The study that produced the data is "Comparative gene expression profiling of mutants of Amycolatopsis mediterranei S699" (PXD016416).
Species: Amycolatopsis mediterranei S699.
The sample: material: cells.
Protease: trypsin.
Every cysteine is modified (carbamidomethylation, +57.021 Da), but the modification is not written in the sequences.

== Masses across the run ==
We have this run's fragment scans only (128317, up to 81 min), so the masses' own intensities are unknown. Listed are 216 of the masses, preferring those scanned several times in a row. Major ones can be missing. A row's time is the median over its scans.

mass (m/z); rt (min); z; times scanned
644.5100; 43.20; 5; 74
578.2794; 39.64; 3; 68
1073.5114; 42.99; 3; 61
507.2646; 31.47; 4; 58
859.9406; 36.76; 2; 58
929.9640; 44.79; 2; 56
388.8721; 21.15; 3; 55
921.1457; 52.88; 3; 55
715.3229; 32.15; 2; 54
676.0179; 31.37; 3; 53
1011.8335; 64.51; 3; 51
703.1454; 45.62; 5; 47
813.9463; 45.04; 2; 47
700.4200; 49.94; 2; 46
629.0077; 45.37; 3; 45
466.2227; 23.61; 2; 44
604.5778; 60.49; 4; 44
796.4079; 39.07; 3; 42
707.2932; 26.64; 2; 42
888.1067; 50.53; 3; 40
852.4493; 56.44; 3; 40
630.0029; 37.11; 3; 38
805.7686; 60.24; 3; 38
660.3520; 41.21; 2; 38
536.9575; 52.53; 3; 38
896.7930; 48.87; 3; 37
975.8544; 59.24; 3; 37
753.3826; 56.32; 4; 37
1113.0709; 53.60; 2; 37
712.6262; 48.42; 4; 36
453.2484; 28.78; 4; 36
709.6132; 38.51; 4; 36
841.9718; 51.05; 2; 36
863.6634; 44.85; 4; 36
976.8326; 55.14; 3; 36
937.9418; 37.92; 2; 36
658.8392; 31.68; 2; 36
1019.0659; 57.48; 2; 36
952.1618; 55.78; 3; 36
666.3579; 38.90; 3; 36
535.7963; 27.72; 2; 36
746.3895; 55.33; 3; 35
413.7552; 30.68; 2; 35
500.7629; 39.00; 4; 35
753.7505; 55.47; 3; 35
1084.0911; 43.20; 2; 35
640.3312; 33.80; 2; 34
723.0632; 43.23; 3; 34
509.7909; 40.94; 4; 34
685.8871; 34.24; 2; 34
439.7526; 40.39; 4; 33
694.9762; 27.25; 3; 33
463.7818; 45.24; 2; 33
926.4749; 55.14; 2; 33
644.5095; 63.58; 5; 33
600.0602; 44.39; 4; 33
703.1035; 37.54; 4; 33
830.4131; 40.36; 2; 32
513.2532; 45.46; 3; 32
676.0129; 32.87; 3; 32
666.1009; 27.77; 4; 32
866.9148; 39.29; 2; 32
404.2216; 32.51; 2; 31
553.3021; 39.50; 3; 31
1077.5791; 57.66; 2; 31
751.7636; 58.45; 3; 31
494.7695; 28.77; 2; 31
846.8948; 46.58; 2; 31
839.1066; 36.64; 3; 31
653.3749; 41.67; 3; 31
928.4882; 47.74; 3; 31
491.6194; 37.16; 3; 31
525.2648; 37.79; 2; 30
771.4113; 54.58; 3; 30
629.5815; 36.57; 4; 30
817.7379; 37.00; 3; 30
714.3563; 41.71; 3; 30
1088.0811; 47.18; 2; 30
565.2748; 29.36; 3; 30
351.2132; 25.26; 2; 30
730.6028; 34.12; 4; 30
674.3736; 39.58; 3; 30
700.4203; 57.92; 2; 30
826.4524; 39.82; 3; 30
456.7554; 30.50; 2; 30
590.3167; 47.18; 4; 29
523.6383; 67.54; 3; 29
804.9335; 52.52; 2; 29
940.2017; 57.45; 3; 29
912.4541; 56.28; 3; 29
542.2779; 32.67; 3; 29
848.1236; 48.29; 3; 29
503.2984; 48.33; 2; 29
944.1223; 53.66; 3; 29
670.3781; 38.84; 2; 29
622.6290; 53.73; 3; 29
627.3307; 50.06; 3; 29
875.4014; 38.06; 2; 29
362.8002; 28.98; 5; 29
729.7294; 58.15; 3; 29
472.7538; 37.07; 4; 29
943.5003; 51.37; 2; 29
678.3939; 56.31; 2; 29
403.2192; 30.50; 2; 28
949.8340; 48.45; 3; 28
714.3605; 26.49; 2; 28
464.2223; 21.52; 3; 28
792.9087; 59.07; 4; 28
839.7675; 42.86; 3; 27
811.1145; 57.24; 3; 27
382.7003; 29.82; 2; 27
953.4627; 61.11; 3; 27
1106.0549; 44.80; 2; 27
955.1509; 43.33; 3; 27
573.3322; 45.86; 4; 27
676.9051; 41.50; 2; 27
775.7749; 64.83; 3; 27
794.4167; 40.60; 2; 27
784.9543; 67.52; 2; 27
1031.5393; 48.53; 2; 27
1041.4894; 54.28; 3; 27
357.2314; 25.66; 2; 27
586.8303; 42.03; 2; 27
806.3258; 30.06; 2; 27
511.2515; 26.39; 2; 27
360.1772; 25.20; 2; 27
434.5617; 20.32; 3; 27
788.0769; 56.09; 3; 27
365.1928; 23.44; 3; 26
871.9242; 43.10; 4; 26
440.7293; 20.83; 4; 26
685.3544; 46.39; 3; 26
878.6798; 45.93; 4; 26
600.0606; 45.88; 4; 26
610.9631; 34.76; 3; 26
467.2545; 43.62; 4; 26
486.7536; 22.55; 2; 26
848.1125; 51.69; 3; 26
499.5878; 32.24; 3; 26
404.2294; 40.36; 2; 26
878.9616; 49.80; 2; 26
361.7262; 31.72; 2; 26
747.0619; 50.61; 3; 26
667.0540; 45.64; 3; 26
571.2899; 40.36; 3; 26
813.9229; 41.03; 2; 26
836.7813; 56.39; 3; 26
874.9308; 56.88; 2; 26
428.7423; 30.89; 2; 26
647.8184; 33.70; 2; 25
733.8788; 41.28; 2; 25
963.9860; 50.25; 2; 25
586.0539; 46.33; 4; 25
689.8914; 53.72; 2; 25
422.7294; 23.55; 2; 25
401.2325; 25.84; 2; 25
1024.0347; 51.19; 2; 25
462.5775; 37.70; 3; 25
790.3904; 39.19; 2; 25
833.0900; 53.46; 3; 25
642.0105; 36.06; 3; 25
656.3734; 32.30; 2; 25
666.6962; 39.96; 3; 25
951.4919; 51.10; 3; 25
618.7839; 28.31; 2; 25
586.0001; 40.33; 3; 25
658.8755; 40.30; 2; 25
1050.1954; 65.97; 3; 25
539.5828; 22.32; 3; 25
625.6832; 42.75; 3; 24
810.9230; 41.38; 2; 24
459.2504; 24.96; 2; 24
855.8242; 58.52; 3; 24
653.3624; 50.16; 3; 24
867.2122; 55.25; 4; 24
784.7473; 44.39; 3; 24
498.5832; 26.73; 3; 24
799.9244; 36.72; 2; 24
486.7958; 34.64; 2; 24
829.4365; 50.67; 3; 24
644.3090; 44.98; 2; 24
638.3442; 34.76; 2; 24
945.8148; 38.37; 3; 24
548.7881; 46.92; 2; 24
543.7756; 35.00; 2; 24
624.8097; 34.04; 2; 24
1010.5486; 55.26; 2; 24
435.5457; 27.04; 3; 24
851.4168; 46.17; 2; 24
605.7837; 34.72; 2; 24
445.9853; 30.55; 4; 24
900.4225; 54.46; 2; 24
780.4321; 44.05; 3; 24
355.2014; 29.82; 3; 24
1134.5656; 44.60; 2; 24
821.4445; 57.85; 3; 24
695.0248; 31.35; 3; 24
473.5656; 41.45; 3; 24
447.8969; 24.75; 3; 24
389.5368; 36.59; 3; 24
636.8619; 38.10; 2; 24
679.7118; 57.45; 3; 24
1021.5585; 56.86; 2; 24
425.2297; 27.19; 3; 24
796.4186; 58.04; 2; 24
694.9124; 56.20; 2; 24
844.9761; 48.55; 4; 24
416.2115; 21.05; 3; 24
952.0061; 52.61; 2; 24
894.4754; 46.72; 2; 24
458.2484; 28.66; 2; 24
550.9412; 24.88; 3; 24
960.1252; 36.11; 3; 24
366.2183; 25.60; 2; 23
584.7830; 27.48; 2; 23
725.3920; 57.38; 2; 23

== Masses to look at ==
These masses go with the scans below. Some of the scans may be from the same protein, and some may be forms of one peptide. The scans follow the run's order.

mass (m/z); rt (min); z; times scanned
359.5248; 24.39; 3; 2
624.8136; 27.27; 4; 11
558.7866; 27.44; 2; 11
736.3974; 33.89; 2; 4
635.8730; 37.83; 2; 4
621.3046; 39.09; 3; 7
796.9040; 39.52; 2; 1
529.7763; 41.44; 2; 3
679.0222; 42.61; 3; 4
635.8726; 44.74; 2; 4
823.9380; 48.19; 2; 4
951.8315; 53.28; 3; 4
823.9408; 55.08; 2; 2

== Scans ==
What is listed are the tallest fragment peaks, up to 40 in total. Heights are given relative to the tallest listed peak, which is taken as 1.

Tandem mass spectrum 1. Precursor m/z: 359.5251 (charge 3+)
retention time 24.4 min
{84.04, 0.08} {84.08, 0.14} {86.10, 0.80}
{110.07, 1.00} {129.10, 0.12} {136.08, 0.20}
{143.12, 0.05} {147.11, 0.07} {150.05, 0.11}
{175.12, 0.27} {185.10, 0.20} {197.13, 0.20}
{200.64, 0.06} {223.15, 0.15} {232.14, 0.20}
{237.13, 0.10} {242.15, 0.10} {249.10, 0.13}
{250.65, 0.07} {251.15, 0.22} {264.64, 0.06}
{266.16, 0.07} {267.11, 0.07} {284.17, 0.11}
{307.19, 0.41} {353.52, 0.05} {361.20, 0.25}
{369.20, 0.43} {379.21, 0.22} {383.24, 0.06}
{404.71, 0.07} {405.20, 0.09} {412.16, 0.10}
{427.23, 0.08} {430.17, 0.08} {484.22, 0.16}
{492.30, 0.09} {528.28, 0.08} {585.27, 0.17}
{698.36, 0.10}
Annotated peaks: 175.12 y1; 232.14 y2; 369.20 y3; 185.10 y3 2+; 484.22 y4; 585.27 y5; 698.36 y6; 251.15 b2; 379.21 b3; 492.30 b4; 404.71 y7-H2O 2+; 405.20 y7-NH3 2+; 361.20 b3-H2O; 223.15 a2; 353.52 parent-H2O 3+; 242.15 LQ internal; 84.04 Imm-Q-NH3; 86.10 Imm-L/I; 110.07 Imm-H
Peptide call: HLQLTDHGR (99%)

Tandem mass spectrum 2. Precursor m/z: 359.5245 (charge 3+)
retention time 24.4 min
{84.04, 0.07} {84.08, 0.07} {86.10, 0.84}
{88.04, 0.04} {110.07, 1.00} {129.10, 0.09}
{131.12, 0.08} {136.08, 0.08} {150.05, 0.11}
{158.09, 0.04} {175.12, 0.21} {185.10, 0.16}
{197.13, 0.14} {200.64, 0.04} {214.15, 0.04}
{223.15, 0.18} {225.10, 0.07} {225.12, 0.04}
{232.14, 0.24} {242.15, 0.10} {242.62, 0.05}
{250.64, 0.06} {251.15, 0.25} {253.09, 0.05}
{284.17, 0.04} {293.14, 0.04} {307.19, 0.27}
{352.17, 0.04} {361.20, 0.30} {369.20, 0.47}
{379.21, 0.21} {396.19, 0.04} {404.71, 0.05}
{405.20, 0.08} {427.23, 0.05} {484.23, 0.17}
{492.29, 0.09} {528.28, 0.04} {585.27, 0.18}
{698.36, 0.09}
Same precursor as scan 1 and at about the same time. Shared peaks include scan 1's b4, y1, y2, y3, y3 2+, y4, y5 and y6.
Annotated peaks: 175.12 y1; 232.14 y2; 369.20 y3; 185.10 y3 2+; 484.23 y4; 242.62 y4 2+; 585.27 y5; 293.14 y5 2+; 698.36 y6; 251.15 b2; 379.21 b3; 492.29 b4; 158.09 y1-NH3; 404.71 y7-H2O 2+; 405.20 y7-NH3 2+; 361.20 b3-H2O; 223.15 a2; 214.15 LQ-CO internal; 225.10 DH-CO internal; 242.15 LQ internal; 253.09 DH internal; 84.04 Imm-Q-NH3; 86.10 Imm-L/I; 88.04 Imm-D; 110.07 Imm-H
Peptide call: HLQLTDHGR (99%)

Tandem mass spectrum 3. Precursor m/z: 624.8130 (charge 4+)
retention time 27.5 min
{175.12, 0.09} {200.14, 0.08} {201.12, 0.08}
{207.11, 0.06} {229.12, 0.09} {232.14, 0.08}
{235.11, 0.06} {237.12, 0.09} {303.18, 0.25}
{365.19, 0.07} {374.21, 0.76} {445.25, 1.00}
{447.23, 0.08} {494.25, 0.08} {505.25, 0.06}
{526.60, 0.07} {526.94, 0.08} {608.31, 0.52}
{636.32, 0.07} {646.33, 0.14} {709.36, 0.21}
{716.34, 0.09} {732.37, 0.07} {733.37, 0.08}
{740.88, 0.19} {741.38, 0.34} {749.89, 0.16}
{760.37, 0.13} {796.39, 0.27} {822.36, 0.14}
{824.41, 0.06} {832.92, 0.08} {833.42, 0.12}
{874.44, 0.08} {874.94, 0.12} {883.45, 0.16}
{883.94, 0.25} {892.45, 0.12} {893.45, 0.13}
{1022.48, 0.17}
Annotated peaks: none made
Peptide call: none found

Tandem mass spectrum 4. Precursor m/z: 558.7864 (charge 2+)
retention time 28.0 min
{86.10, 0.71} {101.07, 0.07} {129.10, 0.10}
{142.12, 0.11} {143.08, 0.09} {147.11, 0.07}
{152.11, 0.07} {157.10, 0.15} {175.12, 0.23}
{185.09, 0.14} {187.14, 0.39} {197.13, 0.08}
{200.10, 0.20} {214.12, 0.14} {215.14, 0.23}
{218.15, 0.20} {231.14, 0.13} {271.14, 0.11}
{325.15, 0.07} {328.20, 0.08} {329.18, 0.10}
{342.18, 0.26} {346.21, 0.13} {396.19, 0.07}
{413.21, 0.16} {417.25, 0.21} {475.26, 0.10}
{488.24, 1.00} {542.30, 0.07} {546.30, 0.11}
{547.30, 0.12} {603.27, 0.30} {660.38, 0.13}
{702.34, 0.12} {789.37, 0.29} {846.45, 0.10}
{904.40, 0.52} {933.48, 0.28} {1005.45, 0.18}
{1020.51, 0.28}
Annotated peaks: none made
Peptide call: no reliable match
A peptide near this m/z would explain some peaks: LTDSVDPTDR, charge 2, m/z 559.77; its peaks: 175.12 y1; 215.14 b2; 488.24 y4; 603.27 y5; 702.34 y6; 789.37 y7; 904.40 y8; 1005.45 y9

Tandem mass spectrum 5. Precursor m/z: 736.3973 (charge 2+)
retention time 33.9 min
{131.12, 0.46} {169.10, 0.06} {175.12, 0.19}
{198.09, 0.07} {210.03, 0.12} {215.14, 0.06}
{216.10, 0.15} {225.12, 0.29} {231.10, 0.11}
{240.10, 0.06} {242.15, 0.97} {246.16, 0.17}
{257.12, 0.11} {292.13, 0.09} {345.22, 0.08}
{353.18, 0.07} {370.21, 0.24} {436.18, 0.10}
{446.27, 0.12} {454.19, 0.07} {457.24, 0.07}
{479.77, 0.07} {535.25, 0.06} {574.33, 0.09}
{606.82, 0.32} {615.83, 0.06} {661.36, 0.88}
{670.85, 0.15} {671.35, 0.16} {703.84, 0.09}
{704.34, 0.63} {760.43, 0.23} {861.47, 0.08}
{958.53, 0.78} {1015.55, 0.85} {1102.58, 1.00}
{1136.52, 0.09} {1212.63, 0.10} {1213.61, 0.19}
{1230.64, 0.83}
Annotated peaks: 175.12 y1; 246.16 y2; 345.22 y3; 446.27 y4; 574.33 y5; 661.36 y6; 760.43 y7; 861.47 y8; 958.53 y9; 479.77 y9 2+; 1015.55 y10; 1102.58 y11; 1230.64 y12; 615.83 y12 2+; 242.15 b2; 370.21 b3; 457.24 b4; 1212.63 y12-H2O; 1213.61 y12-NH3; 606.82 y12-H2O 2+; 670.85 y13-H2O 2+; 225.12 b2-NH3; 353.18 b3-NH3; 198.09 QS-H2O internal; 216.10 QS internal; 257.12 QQ internal; 671.35 y13-H2O 2+ M+1
Peptide call: LQQSGPTVSQTVAR (99%)

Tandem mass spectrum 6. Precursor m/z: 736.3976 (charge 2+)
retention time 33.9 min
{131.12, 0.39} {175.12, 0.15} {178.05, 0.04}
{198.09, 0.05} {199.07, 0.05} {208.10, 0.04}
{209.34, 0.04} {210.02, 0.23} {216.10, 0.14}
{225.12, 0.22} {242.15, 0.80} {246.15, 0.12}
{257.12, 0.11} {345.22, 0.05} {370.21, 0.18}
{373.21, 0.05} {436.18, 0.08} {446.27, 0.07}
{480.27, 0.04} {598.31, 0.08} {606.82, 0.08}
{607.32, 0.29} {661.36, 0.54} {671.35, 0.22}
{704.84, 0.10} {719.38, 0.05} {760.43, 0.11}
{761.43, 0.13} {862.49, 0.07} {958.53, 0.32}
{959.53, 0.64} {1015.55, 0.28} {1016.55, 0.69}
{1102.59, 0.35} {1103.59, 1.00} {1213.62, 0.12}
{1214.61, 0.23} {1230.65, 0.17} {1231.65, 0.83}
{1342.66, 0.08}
The same precursor as scan 5 and at about the same time. The peaks in common include scan 5's y3, y4, y6, y7, y9, y10, y11 and y12.
Annotated peaks: 175.12 y1; 246.15 y2; 345.22 y3; 446.27 y4; 661.36 y6; 760.43 y7; 958.53 y9; 1015.55 y10; 1102.59 y11; 1230.65 y12; 242.15 b2; 370.21 b3; 1213.62 y12-NH3; 606.82 y12-H2O 2+; 607.32 y12-NH3 2+; 225.12 b2-NH3; 198.09 QS-H2O internal; 216.10 QS internal; 257.12 QQ internal
Peptide call: LQQSGPTVSQTVAR (99%)

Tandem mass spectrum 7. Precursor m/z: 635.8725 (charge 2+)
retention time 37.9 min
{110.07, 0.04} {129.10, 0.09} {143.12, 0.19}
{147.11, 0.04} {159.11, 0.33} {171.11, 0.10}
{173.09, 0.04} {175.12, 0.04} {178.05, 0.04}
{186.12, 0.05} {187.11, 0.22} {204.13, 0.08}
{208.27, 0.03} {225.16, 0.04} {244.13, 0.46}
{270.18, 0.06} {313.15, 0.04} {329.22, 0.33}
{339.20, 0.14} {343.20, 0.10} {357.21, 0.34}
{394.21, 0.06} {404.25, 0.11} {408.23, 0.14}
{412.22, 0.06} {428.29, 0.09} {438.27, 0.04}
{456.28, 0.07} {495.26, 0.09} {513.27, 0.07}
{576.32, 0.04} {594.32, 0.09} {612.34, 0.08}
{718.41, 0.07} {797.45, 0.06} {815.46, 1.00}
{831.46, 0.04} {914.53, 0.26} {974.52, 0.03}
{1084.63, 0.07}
Annotated peaks: 147.11 y1; 204.13 y2; 404.25 y4; 718.41 y8; 815.46 y9; 408.23 y9 2+; 914.53 y10; 1084.63 y12; 187.11 b2; 244.13 b3; 357.21 b4; 456.28 b5; 129.10 y1-H2O; 186.12 y2-H2O; 797.45 y9-H2O; 339.20 b4-H2O; 438.27 b5-H2O; 159.11 a2; 329.22 a4; 428.29 a5; 143.12 GI-CO internal; 171.11 GI internal; 270.18 VGI internal; 313.15 PGGT internal; 412.22 PGGTV internal; 513.27 PGGTVT internal
Peptide call: SVGIVPGGTVTVGK (99%)

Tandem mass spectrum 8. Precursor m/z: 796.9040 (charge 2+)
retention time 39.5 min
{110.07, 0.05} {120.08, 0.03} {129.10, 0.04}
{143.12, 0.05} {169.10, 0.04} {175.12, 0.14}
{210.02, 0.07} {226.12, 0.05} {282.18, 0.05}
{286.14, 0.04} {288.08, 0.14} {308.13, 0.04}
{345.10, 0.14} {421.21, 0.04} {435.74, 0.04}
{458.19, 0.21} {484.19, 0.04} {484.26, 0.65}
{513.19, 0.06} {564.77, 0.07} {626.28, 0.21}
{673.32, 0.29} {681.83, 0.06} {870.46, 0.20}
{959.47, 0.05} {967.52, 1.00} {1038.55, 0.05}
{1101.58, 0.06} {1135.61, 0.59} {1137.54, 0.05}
Annotated peaks: 175.12 y1; 870.46 y8; 435.74 y8 2+; 967.52 y9; 484.26 y9 2+; 1038.55 y10; 1135.61 y11; 286.14 b3; 458.19 b5; 626.28 b7; 143.12 a2; 169.10 PA internal; 288.08 DGD internal; 345.10 GDGD internal
Peptide call: LGDGDPAPPAEADLVR (90%)

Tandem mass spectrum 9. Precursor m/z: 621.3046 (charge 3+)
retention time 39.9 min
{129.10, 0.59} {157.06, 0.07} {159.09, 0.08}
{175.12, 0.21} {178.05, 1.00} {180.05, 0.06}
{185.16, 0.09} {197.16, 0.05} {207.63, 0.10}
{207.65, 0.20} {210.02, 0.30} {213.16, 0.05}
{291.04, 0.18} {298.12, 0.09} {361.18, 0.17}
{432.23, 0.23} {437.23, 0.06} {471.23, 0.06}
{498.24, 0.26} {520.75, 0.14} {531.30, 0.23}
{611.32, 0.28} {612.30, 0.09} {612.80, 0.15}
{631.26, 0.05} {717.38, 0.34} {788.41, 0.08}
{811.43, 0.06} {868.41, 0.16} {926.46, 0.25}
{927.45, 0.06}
Annotated peaks: none made
Peptide call: not identified

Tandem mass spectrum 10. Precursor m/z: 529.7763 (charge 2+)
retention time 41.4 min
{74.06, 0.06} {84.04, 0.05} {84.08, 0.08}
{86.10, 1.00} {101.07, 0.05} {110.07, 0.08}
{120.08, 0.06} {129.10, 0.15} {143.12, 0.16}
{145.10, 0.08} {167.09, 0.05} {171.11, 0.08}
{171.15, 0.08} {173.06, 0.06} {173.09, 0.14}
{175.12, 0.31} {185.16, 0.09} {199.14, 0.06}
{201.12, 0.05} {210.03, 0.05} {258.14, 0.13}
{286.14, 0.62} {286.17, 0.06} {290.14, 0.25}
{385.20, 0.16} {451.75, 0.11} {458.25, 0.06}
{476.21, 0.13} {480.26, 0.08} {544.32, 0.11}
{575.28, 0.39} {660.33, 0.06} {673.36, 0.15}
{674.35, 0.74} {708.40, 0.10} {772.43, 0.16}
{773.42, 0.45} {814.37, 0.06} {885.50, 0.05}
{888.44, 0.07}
Annotated peaks: 175.12 y1; 290.14 y2; 476.21 y4; 575.28 y5; 674.35 y6; 773.42 y7; 173.06 b2; 286.14 b3; 385.20 b4; 258.14 a3; 143.12 GL-CO internal; 171.11 GL internal; 171.15 VV-CO internal; 199.14 VV internal; 86.10 Imm-L/I
Peptide call: DGLVVVADDR (99%)
Likely also present: TAIVEGLAQR, charge 2, m/z 529.30; its peaks: 173.09 b2; 286.17 b3; 544.32 y5; 673.36 y6; 772.43 y7

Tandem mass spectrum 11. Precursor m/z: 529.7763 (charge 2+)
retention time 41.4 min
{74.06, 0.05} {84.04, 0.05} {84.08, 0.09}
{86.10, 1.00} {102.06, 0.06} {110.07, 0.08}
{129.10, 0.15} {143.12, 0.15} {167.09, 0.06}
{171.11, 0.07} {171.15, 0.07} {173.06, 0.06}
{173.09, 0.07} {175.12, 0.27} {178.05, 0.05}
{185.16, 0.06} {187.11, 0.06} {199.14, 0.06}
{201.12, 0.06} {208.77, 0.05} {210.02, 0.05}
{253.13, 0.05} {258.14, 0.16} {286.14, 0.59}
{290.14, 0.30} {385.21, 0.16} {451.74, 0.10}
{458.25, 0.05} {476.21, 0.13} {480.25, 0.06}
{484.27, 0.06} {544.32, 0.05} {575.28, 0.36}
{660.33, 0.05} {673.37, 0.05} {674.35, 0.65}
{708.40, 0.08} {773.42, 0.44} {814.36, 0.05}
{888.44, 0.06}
The same precursor as scan 10 and at about the same time. Recurring here: scan 10's b3, b4, y1, y2, y4, y5, y6 and y7.
Annotated peaks: 175.12 y1; 290.14 y2; 476.21 y4; 575.28 y5; 674.35 y6; 773.42 y7; 173.06 b2; 286.14 b3; 385.21 b4; 484.27 b5; 258.14 a3; 143.12 GL-CO internal; 171.11 GL internal; 171.15 VV-CO internal; 199.14 VV internal; 86.10 Imm-L/I
Peptide call: DGLVVVADDR (99%)

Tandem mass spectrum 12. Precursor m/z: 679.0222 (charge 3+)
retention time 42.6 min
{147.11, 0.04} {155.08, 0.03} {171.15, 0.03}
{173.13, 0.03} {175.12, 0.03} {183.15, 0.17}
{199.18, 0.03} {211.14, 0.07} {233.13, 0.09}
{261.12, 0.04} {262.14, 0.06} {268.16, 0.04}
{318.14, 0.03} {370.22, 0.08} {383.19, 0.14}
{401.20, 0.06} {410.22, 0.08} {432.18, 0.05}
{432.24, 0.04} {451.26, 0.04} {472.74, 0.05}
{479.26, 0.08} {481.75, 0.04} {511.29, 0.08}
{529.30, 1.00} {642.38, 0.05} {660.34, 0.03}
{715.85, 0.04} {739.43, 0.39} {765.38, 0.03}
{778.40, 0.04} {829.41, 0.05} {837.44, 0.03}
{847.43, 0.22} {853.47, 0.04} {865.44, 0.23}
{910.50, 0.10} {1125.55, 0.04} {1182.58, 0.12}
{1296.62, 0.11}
Annotated peaks: 147.11 y1; 262.14 y2; 432.24 y4; 529.30 y5; 642.38 y6; 739.43 y7; 370.22 y7 2+; 853.47 y8; 910.50 y9; 847.43 y16 2+; 479.26 b4; 778.40 b7; 865.44 b8; 481.75 b9 2+; 1125.55 b10; 1182.58 b11; 1296.62 b12; 511.29 y5-H2O; 472.74 b9-H2O 2+; 199.18 a2; 451.26 a4; 837.44 a8; 155.08 PG internal; 183.15 PI-CO internal; 211.14 PI internal; 233.13 PY-CO internal; 261.12 PY internal; 268.16 IPG internal; 318.14 PYG internal; 383.19 PGLD internal; 432.18 PYGN internal
Peptide call: LLDHPTTSPYGNPIPGLDK (99%)

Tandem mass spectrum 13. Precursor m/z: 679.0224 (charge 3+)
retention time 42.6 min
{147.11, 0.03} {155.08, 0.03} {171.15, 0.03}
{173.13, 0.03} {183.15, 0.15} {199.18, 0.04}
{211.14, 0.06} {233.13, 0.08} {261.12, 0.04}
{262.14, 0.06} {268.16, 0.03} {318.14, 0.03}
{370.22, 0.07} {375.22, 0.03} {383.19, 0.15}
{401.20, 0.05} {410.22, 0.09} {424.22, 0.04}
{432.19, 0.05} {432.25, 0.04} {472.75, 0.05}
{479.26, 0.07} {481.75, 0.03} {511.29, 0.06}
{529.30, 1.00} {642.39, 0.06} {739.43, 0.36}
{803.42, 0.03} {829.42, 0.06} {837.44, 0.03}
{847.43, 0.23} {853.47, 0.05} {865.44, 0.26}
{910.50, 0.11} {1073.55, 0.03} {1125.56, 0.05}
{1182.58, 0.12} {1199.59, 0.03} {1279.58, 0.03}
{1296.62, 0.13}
The same precursor as scan 12 and at about the same time. The peaks in common include scan 12's y4, y5, y6, y7, y7 2+, y8, y9 and y16 2+.
Annotated peaks: 147.11 y1; 262.14 y2; 375.22 y3; 432.25 y4; 529.30 y5; 642.39 y6; 739.43 y7; 370.22 y7 2+; 853.47 y8; 910.50 y9; 1073.55 y10; 847.43 y16 2+; 479.26 b4; 865.44 b8; 481.75 b9 2+; 1125.56 b10; 1182.58 b11; 1296.62 b12; 511.29 y5-H2O; 424.22 b8-H2O 2+; 472.75 b9-H2O 2+; 1279.58 b12-NH3; 199.18 a2; 837.44 a8; 155.08 PG internal; 183.15 PI-CO internal; 211.14 PI internal; 233.13 PY-CO internal; 261.12 PY internal; 268.16 IPG internal; 318.14 PYG internal; 383.19 PGLD internal; 432.19 PYGN internal
Peptide call: LLDHPTTSPYGNPIPGLDK (99%)

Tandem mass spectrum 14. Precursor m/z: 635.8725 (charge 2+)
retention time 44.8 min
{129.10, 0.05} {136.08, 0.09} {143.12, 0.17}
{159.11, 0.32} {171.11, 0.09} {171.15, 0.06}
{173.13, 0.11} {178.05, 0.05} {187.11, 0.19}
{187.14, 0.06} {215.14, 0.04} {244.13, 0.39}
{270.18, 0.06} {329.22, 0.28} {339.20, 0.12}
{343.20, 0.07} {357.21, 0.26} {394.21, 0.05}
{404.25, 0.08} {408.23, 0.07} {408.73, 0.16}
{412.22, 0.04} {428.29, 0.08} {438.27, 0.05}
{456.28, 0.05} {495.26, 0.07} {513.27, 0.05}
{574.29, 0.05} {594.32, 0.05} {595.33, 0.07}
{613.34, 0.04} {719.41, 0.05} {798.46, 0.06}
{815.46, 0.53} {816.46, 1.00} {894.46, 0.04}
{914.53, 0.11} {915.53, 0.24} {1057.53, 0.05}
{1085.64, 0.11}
Same precursor as scan 7, but 7 min later. The peaks in common include that scan's b2, b3, b4, b5, y4, y9, y9 2+ and y10.
Annotated peaks: 404.25 y4; 815.46 y9; 408.23 y9 2+; 914.53 y10; 187.11 b2; 244.13 b3; 357.21 b4; 456.28 b5; 129.10 y1-H2O; 339.20 b4-H2O; 438.27 b5-H2O; 159.11 a2; 329.22 a4; 428.29 a5; 270.18 VGI internal; 412.22 PGGTV internal; 513.27 PGGTVT internal
Peptide call: SVGIVPGGTVTVGK (90%)

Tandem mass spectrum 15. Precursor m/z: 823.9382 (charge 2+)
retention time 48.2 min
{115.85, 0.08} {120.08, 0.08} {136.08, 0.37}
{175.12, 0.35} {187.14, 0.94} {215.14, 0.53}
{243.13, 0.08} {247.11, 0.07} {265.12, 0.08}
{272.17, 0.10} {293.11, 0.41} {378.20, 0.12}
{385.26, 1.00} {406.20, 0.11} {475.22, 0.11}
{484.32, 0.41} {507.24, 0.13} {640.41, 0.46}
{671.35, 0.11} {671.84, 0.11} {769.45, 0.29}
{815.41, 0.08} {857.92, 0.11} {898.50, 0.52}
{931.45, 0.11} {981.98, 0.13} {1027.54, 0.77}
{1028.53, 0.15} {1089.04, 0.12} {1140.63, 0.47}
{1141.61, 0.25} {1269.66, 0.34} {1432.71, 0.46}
Annotated peaks: 175.12 y1; 385.26 y3; 484.32 y4; 640.41 y6; 769.45 y7; 898.50 y8; 1027.54 y9; 1140.63 y10; 1269.66 y11; 215.14 b2; 378.20 b3; 507.24 b4; 187.14 a2; 815.41 parent-NH3 2+; 243.13 EL internal; 265.12 YE-CO internal; 293.11 YE internal; 406.20 IYE internal; 136.08 Imm-Y
Peptide call: TIYELEEEGVVPLR (99%)

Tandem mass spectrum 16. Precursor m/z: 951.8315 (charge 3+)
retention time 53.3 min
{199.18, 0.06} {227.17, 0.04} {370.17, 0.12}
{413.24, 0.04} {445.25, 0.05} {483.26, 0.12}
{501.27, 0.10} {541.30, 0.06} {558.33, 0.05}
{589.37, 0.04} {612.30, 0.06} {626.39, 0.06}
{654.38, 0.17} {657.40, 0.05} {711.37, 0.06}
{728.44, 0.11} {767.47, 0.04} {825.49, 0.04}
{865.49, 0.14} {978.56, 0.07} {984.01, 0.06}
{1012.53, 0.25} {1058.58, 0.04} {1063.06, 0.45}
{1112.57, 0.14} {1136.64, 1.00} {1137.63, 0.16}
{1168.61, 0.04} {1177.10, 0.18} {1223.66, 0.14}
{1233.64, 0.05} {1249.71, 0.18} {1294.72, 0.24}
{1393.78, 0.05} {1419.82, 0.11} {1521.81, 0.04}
Annotated peaks: 445.25 y4; 558.33 y5; 657.40 y6; 728.44 y7; 865.49 y8; 1136.64 y11; 1294.72 y13; 1393.78 y14; 984.01 y20 2+; 1012.53 y21 2+; 1063.06 y22 2+; 1112.57 y23 2+; 1177.10 y24 2+; 1233.64 y25 2+; 501.27 b6; 541.30 y5-NH3; 1168.61 y24-NH3 2+; 370.17 b5-H2O; 483.26 b6-H2O; 612.30 b7-H2O; 711.37 b8-H2O
Peptide call: ATGGTIEVTGGDTTAQVASSALHAVLAQAR (90%)
Likely also present: LLADAGLLPDVVHTSLLR, charge 2, m/z 952.06; its peaks: 227.17 b2; 413.24 b4; 654.38 b7; 825.49 y7; 1249.71 y11; 1419.82 y13

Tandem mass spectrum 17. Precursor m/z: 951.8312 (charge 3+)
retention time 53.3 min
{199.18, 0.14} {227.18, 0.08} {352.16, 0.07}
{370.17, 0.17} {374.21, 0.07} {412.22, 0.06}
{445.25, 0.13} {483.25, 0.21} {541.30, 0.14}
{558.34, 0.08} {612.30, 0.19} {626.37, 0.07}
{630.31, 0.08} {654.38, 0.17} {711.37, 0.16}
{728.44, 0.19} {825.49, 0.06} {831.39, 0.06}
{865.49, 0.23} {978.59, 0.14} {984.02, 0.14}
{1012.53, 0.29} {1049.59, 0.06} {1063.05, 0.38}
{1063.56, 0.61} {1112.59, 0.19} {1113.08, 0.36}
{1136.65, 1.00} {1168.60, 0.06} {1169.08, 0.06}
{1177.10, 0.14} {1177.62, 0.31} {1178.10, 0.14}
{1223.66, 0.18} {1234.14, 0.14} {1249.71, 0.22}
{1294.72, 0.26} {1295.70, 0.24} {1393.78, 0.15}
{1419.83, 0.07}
The same precursor as scan 16 and at about the same time. Recurring here: that scan's y11, y13, y14, y20 2+, y21 2+, y22 2+, y23 2+ and y24 2+.
Annotated peaks: 374.21 y3; 445.25 y4; 558.34 y5; 728.44 y7; 865.49 y8; 978.59 y9; 1136.65 y11; 1223.66 y12; 1294.72 y13; 1393.78 y14; 984.02 y20 2+; 1012.53 y21 2+; 1063.05 y22 2+; 1112.59 y23 2+; 1177.10 y24 2+; 630.31 b7; 541.30 y5-NH3; 1168.60 y24-NH3 2+; 370.17 b5-H2O; 483.25 b6-H2O; 612.30 b7-H2O; 711.37 b8-H2O; 1063.56 y22 2+ M+1
Peptide call: ATGGTIEVTGGDTTAQVASSALHAVLAQAR (99%)
Likely also present: LLADAGLLPDVVHTSLLR, charge 2, m/z 952.06; its peaks: 227.18 b2; 654.38 b7; 825.49 y7; 1249.71 y11; 1419.83 y13

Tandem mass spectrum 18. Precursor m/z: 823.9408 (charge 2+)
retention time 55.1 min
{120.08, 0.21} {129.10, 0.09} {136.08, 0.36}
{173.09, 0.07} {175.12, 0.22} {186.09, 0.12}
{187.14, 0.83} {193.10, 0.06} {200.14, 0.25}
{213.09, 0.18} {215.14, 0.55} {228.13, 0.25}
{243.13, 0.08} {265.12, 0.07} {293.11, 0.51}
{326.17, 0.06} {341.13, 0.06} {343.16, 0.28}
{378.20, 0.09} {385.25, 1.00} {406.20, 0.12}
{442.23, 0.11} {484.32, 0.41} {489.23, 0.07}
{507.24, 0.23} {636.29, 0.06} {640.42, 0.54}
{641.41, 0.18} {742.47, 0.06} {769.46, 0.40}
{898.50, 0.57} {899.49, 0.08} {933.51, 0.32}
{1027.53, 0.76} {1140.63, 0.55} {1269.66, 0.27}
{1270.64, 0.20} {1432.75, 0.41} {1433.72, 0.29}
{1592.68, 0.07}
Same precursor as scan 15, but 7 min later. Recurring here: scan 15's y3, y4, y6, y7, y8, y9, y10 and y11.
Annotated peaks: 175.12 y1; 385.25 y3; 484.32 y4; 640.42 y6; 769.46 y7; 898.50 y8; 1027.53 y9; 1140.63 y10; 1269.66 y11; 1432.75 y12; 215.14 b2; 378.20 b3; 507.24 b4; 489.23 b4-H2O; 187.14 a2; 243.13 EL internal; 265.12 YE-CO internal; 293.11 YE internal; 406.20 IYE internal; 136.08 Imm-Y
Peptide call: TIYELEEEGVVPLR (90%)

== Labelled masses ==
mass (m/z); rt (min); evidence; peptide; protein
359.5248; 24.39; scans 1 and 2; HLQLTDHGR; Mn-dependent transcriptional regulator (A0A9R0U7T5)
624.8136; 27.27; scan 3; unassigned; -
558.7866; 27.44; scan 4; unassigned; -
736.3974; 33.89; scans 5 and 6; LQQSGPTVSQTVAR; Mn-dependent transcriptional regulator (A0A9R0U7T5)
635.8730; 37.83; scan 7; SVGIVPGGTVTVGK; Mn-dependent transcriptional regulator (A0A9R0U7T5)
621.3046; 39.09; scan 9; unassigned; -
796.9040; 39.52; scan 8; LGDGDPAPPAEADLVR; Mn-dependent transcriptional regulator (A0A9R0U7T5)
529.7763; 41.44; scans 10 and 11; DGLVVVADDR; Mn-dependent transcriptional regulator (A0A9R0U7T5)
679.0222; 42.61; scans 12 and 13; LLDHPTTSPYGNPIPGLDK; Mn-dependent transcriptional regulator (A0A9R0U7T5)
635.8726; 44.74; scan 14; SVGIVPGGTVTVGK; Mn-dependent transcriptional regulator (A0A9R0U7T5)
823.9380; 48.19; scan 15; TIYELEEEGVVPLR; Mn-dependent transcriptional regulator (A0A9R0U7T5)
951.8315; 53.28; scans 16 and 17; ATGGTIEVTGGDTTAQVASSALHAVLAQAR; Mn-dependent transcriptional regulator (A0A9R0U7T5)
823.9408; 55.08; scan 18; TIYELEEEGVVPLR; Mn-dependent transcriptional regulator (A0A9R0U7T5)

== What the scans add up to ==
- Scans 1, 2, 5, 6, 7, 8, 10, 11, 12, 13, 14, 15, 16, 17 and 18: 8 peptides of Mn-dependent transcriptional regulator (RAM_12290, A0A9R0U7T5). These scans cover residues 23-36, 43-56, 60-78, 128-162 and 195-238 of its 238 residues.